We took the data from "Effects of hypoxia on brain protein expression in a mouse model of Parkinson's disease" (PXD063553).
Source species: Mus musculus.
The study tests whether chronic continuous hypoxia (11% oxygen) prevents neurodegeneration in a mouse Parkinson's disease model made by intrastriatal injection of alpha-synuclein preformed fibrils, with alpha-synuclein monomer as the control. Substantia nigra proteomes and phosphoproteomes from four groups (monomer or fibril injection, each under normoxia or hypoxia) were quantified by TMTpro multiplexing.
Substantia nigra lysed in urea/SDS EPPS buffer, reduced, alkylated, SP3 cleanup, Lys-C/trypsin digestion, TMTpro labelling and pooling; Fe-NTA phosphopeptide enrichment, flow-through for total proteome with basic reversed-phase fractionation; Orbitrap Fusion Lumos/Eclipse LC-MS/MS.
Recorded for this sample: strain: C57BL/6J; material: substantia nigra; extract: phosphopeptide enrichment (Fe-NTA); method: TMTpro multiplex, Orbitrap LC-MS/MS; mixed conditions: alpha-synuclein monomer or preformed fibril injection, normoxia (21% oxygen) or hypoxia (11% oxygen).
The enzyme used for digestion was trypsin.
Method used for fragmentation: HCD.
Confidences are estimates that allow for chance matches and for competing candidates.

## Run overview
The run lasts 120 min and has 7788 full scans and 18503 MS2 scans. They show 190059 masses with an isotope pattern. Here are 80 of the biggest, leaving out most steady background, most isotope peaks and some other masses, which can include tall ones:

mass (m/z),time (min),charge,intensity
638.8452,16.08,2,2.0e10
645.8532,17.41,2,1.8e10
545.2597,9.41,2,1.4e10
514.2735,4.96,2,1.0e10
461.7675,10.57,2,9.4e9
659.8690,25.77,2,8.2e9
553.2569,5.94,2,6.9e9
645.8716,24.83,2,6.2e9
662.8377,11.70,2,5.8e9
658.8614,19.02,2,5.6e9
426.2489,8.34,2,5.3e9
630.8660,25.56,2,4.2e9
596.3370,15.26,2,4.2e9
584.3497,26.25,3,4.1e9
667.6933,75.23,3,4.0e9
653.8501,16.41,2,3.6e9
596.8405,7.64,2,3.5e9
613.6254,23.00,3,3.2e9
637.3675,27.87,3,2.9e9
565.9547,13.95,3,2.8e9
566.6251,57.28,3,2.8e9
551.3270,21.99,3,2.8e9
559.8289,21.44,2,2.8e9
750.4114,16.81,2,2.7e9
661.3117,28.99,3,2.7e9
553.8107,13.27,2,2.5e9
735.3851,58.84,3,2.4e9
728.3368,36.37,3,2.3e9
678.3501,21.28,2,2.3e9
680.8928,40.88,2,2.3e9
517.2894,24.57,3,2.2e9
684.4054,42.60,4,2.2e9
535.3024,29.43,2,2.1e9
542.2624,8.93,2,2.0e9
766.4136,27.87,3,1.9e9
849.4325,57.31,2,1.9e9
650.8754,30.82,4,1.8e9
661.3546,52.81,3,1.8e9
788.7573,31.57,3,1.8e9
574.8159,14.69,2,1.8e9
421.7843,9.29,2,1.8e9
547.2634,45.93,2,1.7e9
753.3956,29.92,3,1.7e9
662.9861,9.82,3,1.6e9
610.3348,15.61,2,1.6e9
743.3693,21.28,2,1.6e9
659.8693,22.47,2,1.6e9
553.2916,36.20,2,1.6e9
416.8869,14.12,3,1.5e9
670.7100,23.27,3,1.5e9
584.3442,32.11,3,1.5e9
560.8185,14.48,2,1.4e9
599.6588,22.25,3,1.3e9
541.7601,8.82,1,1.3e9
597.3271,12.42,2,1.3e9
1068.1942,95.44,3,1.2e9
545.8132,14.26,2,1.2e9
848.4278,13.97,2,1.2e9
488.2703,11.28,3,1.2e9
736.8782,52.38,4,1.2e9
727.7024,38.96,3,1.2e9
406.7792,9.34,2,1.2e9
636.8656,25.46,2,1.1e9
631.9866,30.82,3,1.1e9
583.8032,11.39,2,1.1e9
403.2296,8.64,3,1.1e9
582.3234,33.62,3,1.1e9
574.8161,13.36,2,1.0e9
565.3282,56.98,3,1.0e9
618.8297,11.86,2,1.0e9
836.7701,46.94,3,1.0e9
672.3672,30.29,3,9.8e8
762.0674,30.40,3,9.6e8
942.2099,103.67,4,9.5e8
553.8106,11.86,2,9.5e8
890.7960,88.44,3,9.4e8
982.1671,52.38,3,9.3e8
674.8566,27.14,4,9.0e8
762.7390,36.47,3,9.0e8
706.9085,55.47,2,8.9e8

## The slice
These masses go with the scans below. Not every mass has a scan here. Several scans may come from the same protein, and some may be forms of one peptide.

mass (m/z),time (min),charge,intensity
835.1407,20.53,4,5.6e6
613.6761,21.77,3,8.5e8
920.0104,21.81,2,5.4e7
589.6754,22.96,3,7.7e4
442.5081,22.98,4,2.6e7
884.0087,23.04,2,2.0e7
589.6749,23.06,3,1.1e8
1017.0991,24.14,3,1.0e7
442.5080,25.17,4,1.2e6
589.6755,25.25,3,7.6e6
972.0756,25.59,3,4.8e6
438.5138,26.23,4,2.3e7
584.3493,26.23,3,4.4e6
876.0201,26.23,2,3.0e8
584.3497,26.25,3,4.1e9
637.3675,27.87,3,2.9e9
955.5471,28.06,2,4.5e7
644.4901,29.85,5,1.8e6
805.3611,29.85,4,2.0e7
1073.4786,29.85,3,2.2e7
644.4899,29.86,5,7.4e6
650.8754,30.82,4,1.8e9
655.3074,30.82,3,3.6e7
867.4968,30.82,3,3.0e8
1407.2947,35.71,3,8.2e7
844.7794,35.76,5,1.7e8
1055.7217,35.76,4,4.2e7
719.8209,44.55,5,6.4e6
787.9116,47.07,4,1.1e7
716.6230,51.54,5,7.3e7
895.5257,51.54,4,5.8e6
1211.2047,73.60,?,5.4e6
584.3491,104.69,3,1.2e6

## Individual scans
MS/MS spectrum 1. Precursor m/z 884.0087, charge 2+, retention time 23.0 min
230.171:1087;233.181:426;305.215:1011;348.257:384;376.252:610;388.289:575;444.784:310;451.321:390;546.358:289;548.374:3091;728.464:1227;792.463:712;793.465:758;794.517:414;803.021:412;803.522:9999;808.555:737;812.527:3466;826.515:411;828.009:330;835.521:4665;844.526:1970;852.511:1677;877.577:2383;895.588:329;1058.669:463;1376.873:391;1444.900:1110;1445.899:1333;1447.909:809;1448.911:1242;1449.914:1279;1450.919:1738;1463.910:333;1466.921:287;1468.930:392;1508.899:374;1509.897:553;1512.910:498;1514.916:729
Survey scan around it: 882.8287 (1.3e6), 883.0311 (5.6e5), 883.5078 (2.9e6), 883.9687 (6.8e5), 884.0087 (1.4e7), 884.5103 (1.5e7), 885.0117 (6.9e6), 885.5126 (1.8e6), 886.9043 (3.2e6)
What it could be:
#1 [TMTpro]-AK[TMTpro]S[Phospho]PM[Oxidation]PK[TMTpro] (secure)
Annotated peaks: 451.321 y1+ | 548.374 y2+ | 792.463 y4+ | 376.252 b1+ | 808.555 b2+ | 728.464 y4-CH4SO+ | 877.577 b3-H3PO4+ | 348.257 a1+ | 305.215 tag ion

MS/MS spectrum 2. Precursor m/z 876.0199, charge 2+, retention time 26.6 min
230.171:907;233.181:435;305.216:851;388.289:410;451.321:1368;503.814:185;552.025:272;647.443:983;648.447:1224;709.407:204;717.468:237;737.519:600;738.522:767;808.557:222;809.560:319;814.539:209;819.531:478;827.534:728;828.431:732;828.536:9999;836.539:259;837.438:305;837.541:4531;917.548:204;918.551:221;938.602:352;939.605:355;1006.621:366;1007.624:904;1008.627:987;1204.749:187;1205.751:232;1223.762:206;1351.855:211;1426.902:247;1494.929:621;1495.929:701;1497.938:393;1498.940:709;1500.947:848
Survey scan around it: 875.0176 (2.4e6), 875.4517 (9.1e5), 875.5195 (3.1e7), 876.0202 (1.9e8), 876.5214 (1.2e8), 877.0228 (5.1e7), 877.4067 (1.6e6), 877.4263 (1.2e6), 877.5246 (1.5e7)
What it could be:
#1 [TMTpro]-K[TMTpro]AES[Phospho]PVK[TMTpro] (probable)
Annotated peaks: 451.321 y1+ | 647.443 y3+ | 737.519 b1+ | 808.557 b2+ | 1006.621 b4-H3PO4+ | 503.814 b4-H3PO4++ | 305.216 tag ion

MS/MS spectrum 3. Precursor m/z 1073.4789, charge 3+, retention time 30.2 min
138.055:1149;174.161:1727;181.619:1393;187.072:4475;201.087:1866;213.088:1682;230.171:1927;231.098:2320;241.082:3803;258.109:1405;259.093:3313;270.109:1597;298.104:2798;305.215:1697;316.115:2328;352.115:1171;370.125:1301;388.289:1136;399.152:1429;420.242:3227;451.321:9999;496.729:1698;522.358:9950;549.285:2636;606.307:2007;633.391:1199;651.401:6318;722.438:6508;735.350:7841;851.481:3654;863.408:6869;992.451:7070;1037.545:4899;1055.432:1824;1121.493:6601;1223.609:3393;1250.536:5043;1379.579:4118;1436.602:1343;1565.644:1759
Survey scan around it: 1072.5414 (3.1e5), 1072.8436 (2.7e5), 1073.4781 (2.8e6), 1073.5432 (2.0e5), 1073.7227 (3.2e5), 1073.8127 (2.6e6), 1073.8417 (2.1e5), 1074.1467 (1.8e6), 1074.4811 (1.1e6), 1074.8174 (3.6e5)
What it could be:
#1 [TMTpro]-DEGEQEEEEGETEAEGEGEEAEAK[TMTpro] (secure)
Annotated peaks: 451.321 y1+ | 522.358 y2+ | 651.401 y3+ | 722.438 y4+ | 851.481 y5+ | 1037.545 y7+ | 1223.609 y9+ | 420.242 b1+ | 549.285 b2+ | 606.307 b3+ | 735.350 b4+ | 863.408 b5+ | 992.451 b6+ | 1121.493 b7+ | 1250.536 b8+ | 1379.579 b9+ | 1436.602 b10+ | 1565.644 b11+ | 633.391 y3-H2O+ | 187.072 internal EG | 201.087 internal EA | 213.088 internal ET-H2O | 231.098 internal ET | 241.082 internal EE-H2O | 258.109 internal EQ | 259.093 internal EE | 298.104 internal EGE-H2O | 316.115 internal EGE | 305.215 tag ion

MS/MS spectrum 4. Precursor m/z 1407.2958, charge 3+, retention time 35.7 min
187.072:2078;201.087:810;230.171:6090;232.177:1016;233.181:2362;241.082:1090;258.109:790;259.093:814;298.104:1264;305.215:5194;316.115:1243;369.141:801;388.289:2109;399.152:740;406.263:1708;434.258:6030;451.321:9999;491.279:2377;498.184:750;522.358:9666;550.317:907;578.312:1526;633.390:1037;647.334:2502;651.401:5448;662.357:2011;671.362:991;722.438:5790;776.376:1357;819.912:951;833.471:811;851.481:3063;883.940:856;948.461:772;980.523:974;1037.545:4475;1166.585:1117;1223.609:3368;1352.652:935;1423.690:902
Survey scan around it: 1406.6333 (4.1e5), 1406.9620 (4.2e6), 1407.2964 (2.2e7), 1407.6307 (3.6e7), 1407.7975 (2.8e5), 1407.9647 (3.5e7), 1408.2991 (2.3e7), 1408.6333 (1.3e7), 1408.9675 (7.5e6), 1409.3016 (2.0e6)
Compared with scan 3, this peptide measures about 1001.45 Da heavier. Shared peaks include scan 3's y1+, y2+, y3+, y4+, y5+, y7+ and y9+.
What it could be:
#1 [TMTpro]-EGSS[Phospho]EK[TMTpro]DEGEQEEEEGETEAEGEGEEAEAK[TMTpro] (probable)
Annotated peaks: 451.321 y1+ | 522.358 y2+ | 651.401 y3+ | 722.438 y4+ | 851.481 y5+ | 980.523 y6+ | 1037.545 y7+ | 1166.585 y8+ | 1223.609 y9+ | 1352.652 y10+ | 1423.690 y11+ | 434.258 b1+ | 491.279 b2+ | 578.312 b3+ | 633.390 y3-H2O+ | 833.471 y5-H2O+ | 647.334 b4-H3PO4+ | 776.376 b5-H3PO4+ | 662.357 b7-H3PO4++ | 819.912 b10-H3PO4++ | 883.940 b11-H3PO4++ | 948.461 b12-H3PO4++ | 406.263 a1+ | 550.317 a3+ | 187.072 internal EG | 201.087 internal EA | 241.082 internal EE-H2O | 258.109 internal EQ | 259.093 internal EE | 298.104 internal EGE-H2O | 316.115 internal EGE | 305.215 tag ion

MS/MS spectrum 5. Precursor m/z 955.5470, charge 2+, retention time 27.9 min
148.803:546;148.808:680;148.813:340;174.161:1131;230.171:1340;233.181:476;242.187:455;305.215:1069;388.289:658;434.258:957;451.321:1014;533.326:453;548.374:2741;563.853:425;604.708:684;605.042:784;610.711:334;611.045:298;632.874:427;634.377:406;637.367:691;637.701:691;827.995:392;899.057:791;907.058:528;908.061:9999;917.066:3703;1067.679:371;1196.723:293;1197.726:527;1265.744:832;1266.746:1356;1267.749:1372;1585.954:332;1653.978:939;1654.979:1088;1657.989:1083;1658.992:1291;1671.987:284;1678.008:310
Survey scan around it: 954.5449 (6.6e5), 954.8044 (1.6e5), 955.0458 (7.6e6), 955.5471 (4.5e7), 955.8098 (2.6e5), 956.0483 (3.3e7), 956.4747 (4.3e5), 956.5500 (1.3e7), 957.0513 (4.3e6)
What it could be:
#1 [TMTpro]-EVTK[TMTpro]ES[Phospho]PK[TMTpro] (probable)
Annotated peaks: 451.321 y1+ | 548.374 y2+ | 434.258 b1+ | 533.326 b2+ | 634.377 b3+ | 632.874 b6-H3PO4++ | 305.215 tag ion

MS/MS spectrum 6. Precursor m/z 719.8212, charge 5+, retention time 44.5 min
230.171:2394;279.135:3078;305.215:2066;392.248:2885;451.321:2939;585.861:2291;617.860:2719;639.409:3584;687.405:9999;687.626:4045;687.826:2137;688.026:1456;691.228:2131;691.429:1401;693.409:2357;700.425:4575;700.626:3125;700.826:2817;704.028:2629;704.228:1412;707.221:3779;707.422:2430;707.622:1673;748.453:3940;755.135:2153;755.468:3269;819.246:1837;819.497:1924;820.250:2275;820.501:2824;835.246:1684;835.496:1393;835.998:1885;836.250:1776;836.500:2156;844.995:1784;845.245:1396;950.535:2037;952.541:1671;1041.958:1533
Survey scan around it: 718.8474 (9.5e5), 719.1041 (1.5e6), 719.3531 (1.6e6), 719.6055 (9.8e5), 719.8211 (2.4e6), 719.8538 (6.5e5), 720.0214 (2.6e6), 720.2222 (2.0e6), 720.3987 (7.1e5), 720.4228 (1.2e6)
What it could be:
#1 [TMTpro]-SPM[Oxidation]PK[TMTpro]S[Phospho]PVEEVK[TMTpro]PK[TMTpro]PEAK[TMTpro] (probable)
Annotated peaks: 451.321 y1+ | 748.453 y4+ | 639.409 y6++ | 755.135 y12+++ | 392.248 b1+ | 617.860 b6-H3PO4++ | 305.215 tag ion | 755.468 y12+++ isotope

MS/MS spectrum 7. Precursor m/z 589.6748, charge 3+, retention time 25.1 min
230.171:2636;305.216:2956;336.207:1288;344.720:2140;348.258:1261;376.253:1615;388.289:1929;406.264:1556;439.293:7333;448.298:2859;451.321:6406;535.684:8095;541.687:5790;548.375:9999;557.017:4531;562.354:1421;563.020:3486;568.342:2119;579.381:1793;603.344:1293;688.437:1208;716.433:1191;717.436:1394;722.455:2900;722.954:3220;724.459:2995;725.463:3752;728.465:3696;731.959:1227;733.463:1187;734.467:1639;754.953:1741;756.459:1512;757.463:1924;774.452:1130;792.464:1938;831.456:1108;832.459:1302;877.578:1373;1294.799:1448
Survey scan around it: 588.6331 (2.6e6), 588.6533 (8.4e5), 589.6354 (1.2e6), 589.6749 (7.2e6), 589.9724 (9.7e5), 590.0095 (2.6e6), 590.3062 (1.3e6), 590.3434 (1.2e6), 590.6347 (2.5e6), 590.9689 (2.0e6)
The same neutral mass as scan 1, at another charge, but 2 min later. Shared peaks include that scan's b1+, y1+, y2+ and y4+.
What it could be:
#1 [TMTpro]-AK[TMTpro]S[Phospho]PM[Oxidation]PK[TMTpro] (secure)
Annotated peaks: 451.321 y1+ | 548.375 y2+ | 792.464 y4+ | 376.253 b1+ | 728.465 y4-CH4SO+ | 774.452 y4-H2O+ | 877.578 b3-H3PO4+ | 439.293 b3-H3PO4++ | 348.258 a1+ | 557.017 prec-H3PO4+++ | 568.342 prec-CH4SO+++ | 305.216 tag ion

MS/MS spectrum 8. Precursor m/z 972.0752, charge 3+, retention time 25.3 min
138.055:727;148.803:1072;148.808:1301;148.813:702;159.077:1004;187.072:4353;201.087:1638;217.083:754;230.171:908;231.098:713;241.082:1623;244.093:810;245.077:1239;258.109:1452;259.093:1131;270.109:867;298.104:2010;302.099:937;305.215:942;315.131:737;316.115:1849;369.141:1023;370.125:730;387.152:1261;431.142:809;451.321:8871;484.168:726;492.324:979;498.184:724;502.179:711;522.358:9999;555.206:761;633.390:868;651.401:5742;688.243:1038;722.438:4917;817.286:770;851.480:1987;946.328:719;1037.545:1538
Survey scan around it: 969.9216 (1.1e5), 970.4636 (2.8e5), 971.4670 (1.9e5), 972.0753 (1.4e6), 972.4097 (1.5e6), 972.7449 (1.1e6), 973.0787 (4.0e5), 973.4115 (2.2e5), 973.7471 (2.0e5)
Compared with scan 3, the neutral mass is about 304.21 Da lighter. The peaks in common include scan 3's y1+, y2+, y3+, y4+, y5+ and y7+. Moved by the same mass: scan 3's b2+ to 245.077, b3+ to 302.099, b4+ to 431.142, b6+ to 688.243, b7+ to 817.286.
What it could be:
#1 DEGEQEEEEGETEAEGEGEEAEAK[TMTpro] (secure)
Annotated peaks: 451.321 y1+ | 522.358 y2+ | 651.401 y3+ | 722.438 y4+ | 851.480 y5+ | 1037.545 y7+ | 245.077 b2+ | 302.099 b3+ | 431.142 b4+ | 688.243 b6+ | 817.286 b7+ | 946.328 b8+ | 633.390 y3-H2O+ | 217.083 a2+ | 159.077 internal EG-CO | 187.072 internal EG | 201.087 internal EA | 231.098 internal ET | 241.082 internal EE-H2O | 244.093 internal GEG | 258.109 internal EQ | 259.093 internal EE | 298.104 internal EGE-H2O | 315.131 internal GEQ | 316.115 internal EGE | 369.141 internal EQE-H2O | 387.152 internal EQE | 305.215 tag ion

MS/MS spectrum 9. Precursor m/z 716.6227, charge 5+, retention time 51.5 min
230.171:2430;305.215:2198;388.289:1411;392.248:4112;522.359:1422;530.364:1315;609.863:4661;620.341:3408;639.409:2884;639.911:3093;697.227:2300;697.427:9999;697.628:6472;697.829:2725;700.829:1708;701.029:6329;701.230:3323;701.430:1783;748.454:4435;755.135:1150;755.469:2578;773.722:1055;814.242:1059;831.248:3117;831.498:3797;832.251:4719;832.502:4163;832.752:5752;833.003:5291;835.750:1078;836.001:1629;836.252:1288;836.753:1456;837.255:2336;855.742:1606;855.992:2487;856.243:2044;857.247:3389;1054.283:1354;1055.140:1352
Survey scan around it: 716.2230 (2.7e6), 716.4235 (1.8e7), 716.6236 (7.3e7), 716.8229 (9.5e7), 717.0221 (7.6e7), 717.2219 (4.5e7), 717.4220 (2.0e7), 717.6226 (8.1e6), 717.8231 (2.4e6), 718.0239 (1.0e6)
Against scan 6, this peptide measures about 15.99 Da lighter. Shared peaks include scan 6's b1+, y4+, y6++ and y12+++.
What it could be:
#1 [TMTpro]-SPMPK[TMTpro]S[Phospho]PVEEVK[TMTpro]PK[TMTpro]PEAK[TMTpro] (probable)
Annotated peaks: 522.359 y2+ | 748.454 y4+ | 639.409 y6++ | 755.135 y12+++ | 392.248 b1+ | 620.341 b3+ | 609.863 b6-H3PO4++ | 305.215 tag ion | 639.911 y6++ isotope | 755.469 y12+++ isotope

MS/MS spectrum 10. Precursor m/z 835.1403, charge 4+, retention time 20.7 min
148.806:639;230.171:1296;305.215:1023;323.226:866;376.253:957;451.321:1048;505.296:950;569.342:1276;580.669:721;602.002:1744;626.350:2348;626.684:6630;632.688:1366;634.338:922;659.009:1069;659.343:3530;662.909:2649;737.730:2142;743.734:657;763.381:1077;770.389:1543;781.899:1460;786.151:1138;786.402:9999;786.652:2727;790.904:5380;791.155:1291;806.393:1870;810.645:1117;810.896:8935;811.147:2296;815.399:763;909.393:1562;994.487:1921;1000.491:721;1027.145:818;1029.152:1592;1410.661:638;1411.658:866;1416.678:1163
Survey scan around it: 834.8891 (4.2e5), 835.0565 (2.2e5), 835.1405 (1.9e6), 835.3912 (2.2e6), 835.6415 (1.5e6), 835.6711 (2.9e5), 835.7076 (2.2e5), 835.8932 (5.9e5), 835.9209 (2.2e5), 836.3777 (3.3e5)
What it could be:
#1 [TMTpro]-AEEEGGS[Phospho]EEEGSDRS[Phospho]PQESK[TMTpro]K[TMTpro] (uncertain)
#2 [TMTpro]-AEEEGGSEEEGS[Phospho]DRS[Phospho]PQESK[TMTpro]K[TMTpro] (outside chance)
#3 [TMTpro]-AEEEGGS[Phospho]EEEGS[Phospho]DRSPQESK[TMTpro]K[TMTpro] (outside chance)
Annotated peaks, taking the likeliest candidate: 451.321 y1+ | 662.909 y6++ | 376.253 b1+ | 505.296 b2+ | 634.338 b3+ | 763.381 b4+ | 810.645 prec-H3PO4++++ | 305.215 tag ion

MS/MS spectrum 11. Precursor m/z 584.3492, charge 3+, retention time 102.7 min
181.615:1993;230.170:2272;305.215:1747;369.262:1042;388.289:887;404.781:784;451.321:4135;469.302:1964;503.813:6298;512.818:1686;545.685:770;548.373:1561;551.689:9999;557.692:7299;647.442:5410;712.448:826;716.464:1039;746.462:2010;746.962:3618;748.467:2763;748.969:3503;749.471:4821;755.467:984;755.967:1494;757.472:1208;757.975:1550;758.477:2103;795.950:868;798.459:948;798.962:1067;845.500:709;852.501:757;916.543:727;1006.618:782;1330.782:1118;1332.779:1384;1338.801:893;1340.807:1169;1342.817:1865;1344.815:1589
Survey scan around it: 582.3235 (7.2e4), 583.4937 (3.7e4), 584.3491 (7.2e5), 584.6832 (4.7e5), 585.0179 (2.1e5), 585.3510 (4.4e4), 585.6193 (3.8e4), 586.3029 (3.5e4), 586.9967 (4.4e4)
What it could be:
#1 [TMTpro]-K[TMTpro]AES[Phospho]PVK[TMTpro] (secure)
Annotated peaks: 451.321 y1+ | 647.442 y3+ | 369.262 b1++ | 404.781 b2++ | 469.302 b3++ | 716.464 y4-H3PO4+ | 845.500 y5-H3PO4+ | 916.543 y6-H3PO4+ | 1006.618 b4-H3PO4+ | 503.813 b4-H3PO4++ | 551.689 prec-H3PO4+++ | 305.215 tag ion

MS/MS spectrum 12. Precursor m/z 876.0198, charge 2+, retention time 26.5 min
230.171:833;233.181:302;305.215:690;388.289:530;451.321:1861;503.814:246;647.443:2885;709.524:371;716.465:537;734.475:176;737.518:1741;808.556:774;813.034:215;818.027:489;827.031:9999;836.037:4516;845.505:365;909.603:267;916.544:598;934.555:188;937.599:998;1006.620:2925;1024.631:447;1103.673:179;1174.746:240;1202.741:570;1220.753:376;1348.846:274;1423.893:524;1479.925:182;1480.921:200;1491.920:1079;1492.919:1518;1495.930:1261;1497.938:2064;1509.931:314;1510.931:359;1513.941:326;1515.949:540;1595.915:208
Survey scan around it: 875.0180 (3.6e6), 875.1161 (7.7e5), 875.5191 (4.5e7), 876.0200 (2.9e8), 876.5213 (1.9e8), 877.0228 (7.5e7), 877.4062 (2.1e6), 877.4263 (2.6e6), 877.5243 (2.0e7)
The same precursor as scan 2 and at about the same time. Shared peaks include scan 2's b1+, b2+, y1+ and y3+.
What it could be:
#1 [TMTpro]-K[TMTpro]AES[Phospho]PVK[TMTpro] (secure)
Annotated peaks: 451.321 y1+ | 647.443 y3+ | 737.518 b1+ | 808.556 b2+ | 937.599 b3+ | 716.465 y4-H3PO4+ | 845.505 y5-H3PO4+ | 916.544 y6-H3PO4+ | 1006.620 b4-H3PO4+ | 503.814 b4-H3PO4++ | 1103.673 b5-H3PO4+ | 1202.741 b6-H3PO4+ | 709.524 a1+ | 909.603 a3+ | 827.031 prec-H3PO4++ | 305.215 tag ion

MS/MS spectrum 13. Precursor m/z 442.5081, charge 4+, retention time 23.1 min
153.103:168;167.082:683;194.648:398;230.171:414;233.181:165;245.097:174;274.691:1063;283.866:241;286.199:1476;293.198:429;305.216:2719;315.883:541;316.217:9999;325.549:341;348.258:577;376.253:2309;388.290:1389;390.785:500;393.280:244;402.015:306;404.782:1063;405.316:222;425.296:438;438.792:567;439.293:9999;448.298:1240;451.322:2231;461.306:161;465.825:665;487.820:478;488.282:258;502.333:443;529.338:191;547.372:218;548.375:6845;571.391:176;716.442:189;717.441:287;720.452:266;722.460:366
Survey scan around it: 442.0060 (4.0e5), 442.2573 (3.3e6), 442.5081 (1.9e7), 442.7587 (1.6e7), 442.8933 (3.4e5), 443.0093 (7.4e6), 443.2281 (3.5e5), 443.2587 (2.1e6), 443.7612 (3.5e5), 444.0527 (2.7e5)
Same neutral mass as scan 1, at another charge and at about the same time. Recurring here: that scan's b1+, y1+ and y2+.
What it could be:
#1 [TMTpro]-AK[TMTpro]S[Phospho]PM[Oxidation]PK[TMTpro] (secure)
Annotated peaks: 451.322 y1+ | 548.375 y2+ | 274.691 y2++ | 376.253 b1+ | 404.782 b2++ | 488.282 b3++ | 439.293 b3-H3PO4++ | 487.820 b4-H3PO4++ | 348.258 a1+ | 245.097 internal PM[Oxidation] | 305.216 tag ion

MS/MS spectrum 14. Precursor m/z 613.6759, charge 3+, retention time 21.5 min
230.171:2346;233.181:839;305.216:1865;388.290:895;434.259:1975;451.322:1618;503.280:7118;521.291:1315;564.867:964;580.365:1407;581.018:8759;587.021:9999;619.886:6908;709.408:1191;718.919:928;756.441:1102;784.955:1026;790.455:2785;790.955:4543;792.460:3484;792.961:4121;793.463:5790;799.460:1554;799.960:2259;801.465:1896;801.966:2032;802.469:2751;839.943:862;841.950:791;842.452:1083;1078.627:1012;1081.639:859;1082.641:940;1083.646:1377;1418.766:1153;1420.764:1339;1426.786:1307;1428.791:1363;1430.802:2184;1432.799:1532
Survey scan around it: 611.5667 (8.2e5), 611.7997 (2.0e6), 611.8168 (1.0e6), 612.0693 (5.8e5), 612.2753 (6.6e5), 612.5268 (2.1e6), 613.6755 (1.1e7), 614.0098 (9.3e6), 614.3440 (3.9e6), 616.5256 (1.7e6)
What it could be:
#1 [TMTpro]-ES[Phospho]PK[TMTpro]EEK[TMTpro] (secure)
Annotated peaks: 451.322 y1+ | 580.365 y2+ | 709.408 y3+ | 619.886 y5++ | 434.259 b1+ | 503.280 b2-H3PO4+ | 581.018 prec-H3PO4+++ | 305.216 tag ion

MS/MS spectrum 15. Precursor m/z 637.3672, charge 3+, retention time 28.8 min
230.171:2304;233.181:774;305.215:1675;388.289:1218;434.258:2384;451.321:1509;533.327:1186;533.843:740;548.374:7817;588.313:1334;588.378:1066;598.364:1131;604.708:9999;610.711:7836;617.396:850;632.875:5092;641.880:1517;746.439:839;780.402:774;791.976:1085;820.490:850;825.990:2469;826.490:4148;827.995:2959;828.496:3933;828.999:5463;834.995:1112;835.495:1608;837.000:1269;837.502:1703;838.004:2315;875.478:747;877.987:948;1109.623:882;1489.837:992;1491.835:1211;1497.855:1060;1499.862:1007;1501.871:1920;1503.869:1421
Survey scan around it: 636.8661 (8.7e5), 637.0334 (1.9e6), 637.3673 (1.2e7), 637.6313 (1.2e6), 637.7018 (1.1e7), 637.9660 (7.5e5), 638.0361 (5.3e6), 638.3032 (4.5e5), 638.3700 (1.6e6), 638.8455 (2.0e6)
Same neutral mass as scan 5, in a different charge state. Shared peaks include scan 5's b1+, b2+, y1+ and y2+.
What it could be:
#1 [TMTpro]-EVTK[TMTpro]ES[Phospho]PK[TMTpro] (secure)
Annotated peaks: 451.321 y1+ | 548.374 y2+ | 434.258 b1+ | 533.327 b2+ | 533.843 b4++ | 598.364 b5++ | 617.396 y3-H3PO4+ | 746.439 y4-H3PO4+ | 632.875 b6-H3PO4++ | 604.708 prec-H3PO4+++ | 305.215 tag ion

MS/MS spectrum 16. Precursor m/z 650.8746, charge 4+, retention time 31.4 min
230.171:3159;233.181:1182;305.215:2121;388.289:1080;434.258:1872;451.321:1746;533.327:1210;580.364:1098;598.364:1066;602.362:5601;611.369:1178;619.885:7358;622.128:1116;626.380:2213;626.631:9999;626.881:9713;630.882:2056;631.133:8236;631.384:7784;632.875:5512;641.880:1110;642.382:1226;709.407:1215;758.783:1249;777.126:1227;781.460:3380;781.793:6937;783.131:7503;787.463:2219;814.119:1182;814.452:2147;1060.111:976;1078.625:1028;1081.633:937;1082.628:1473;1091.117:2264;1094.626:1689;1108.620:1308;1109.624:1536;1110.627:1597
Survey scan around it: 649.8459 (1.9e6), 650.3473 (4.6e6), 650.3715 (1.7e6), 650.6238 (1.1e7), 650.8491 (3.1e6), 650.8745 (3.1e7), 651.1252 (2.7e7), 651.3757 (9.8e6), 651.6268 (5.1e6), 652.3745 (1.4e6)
Compared with scan 15, this peptide measures about 690.39 Da heavier. The peaks in common include scan 15's b1+, b2+, b5++ and y1+.
What it could be:
#1 [TMTpro]-EVTK[TMTpro]ES[Phospho]PK[TMTpro]EEK[TMTpro] (secure)
Annotated peaks: 451.321 y1+ | 580.364 y2+ | 709.407 y3+ | 619.885 y5++ | 434.258 b1+ | 533.327 b2+ | 598.364 b5++ | 611.369 y5-NH3++ | 632.875 b6-H3PO4++ | 626.380 prec-H3PO4++++ | 305.215 tag ion

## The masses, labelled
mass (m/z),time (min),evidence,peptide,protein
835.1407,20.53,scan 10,[TMTpro]-AEEEGGS[Phospho]EEEGSDRS[Phospho]PQESK[TMTpro]K[TMTpro] (site uncertain),Nefm
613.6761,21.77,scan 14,[TMTpro]-ES[Phospho]PK[TMTpro]EEK[TMTpro],Nefm
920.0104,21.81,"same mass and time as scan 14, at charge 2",[TMTpro]-ES[Phospho]PK[TMTpro]EEK[TMTpro],Nefm
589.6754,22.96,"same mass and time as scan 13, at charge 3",[TMTpro]-AK[TMTpro]S[Phospho]PM[Oxidation]PK[TMTpro],Nefm
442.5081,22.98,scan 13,[TMTpro]-AK[TMTpro]S[Phospho]PM[Oxidation]PK[TMTpro],Nefm
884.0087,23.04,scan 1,[TMTpro]-AK[TMTpro]S[Phospho]PM[Oxidation]PK[TMTpro],Nefm
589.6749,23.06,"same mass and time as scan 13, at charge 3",[TMTpro]-AK[TMTpro]S[Phospho]PM[Oxidation]PK[TMTpro],Nefm
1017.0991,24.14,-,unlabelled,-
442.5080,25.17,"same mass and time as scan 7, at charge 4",[TMTpro]-AK[TMTpro]S[Phospho]PM[Oxidation]PK[TMTpro],Nefm
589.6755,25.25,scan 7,[TMTpro]-AK[TMTpro]S[Phospho]PM[Oxidation]PK[TMTpro],Nefm
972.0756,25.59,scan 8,DEGEQEEEEGETEAEGEGEEAEAK[TMTpro],Nefm
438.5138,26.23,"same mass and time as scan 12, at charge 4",[TMTpro]-K[TMTpro]AES[Phospho]PVK[TMTpro],Nefm
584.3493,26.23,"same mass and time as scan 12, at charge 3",[TMTpro]-K[TMTpro]AES[Phospho]PVK[TMTpro],Nefm
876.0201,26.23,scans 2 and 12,[TMTpro]-K[TMTpro]AES[Phospho]PVK[TMTpro],Nefm
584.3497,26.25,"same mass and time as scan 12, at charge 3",[TMTpro]-K[TMTpro]AES[Phospho]PVK[TMTpro],Nefm
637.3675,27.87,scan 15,[TMTpro]-EVTK[TMTpro]ES[Phospho]PK[TMTpro],Nefm
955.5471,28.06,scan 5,[TMTpro]-EVTK[TMTpro]ES[Phospho]PK[TMTpro],Nefm
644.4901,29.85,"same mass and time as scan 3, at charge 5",[TMTpro]-DEGEQEEEEGETEAEGEGEEAEAK[TMTpro],Nefm
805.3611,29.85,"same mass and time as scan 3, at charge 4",[TMTpro]-DEGEQEEEEGETEAEGEGEEAEAK[TMTpro],Nefm
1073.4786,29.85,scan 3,[TMTpro]-DEGEQEEEEGETEAEGEGEEAEAK[TMTpro],Nefm
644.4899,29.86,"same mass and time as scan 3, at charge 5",[TMTpro]-DEGEQEEEEGETEAEGEGEEAEAK[TMTpro],Nefm
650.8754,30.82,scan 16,[TMTpro]-EVTK[TMTpro]ES[Phospho]PK[TMTpro]EEK[TMTpro],Nefm
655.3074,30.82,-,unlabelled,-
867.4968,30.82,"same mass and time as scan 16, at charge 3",[TMTpro]-EVTK[TMTpro]ES[Phospho]PK[TMTpro]EEK[TMTpro],Nefm
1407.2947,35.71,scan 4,[TMTpro]-EGSS[Phospho]EK[TMTpro]DEGEQEEEEGETEAEGEGEEAEAK[TMTpro],Nefm
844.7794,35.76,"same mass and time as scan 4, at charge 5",[TMTpro]-EGSS[Phospho]EK[TMTpro]DEGEQEEEEGETEAEGEGEEAEAK[TMTpro],Nefm
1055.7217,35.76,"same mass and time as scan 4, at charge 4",[TMTpro]-EGSS[Phospho]EK[TMTpro]DEGEQEEEEGETEAEGEGEEAEAK[TMTpro],Nefm
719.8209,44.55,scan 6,[TMTpro]-SPM[Oxidation]PK[TMTpro]S[Phospho]PVEEVK[TMTpro]PK[TMTpro]PEAK[TMTpro],Nefm
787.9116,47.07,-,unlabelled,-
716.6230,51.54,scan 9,[TMTpro]-SPMPK[TMTpro]S[Phospho]PVEEVK[TMTpro]PK[TMTpro]PEAK[TMTpro],Nefm
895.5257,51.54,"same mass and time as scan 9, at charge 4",[TMTpro]-SPMPK[TMTpro]S[Phospho]PVEEVK[TMTpro]PK[TMTpro]PEAK[TMTpro],Nefm
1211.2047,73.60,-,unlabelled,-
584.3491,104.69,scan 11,[TMTpro]-K[TMTpro]AES[Phospho]PVK[TMTpro],Nefm

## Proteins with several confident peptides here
- Scans 1, 2, 3, 4, 5, 6, 7, 8, 9, 10, 11, 12, 13, 14, 15 and 16: 9 peptides of Neurofilament medium polypeptide (Nefm, P08553). These scans cover residues 548-577, 603-622, 640-650, 666-672 and 709-729 of its 848 residues.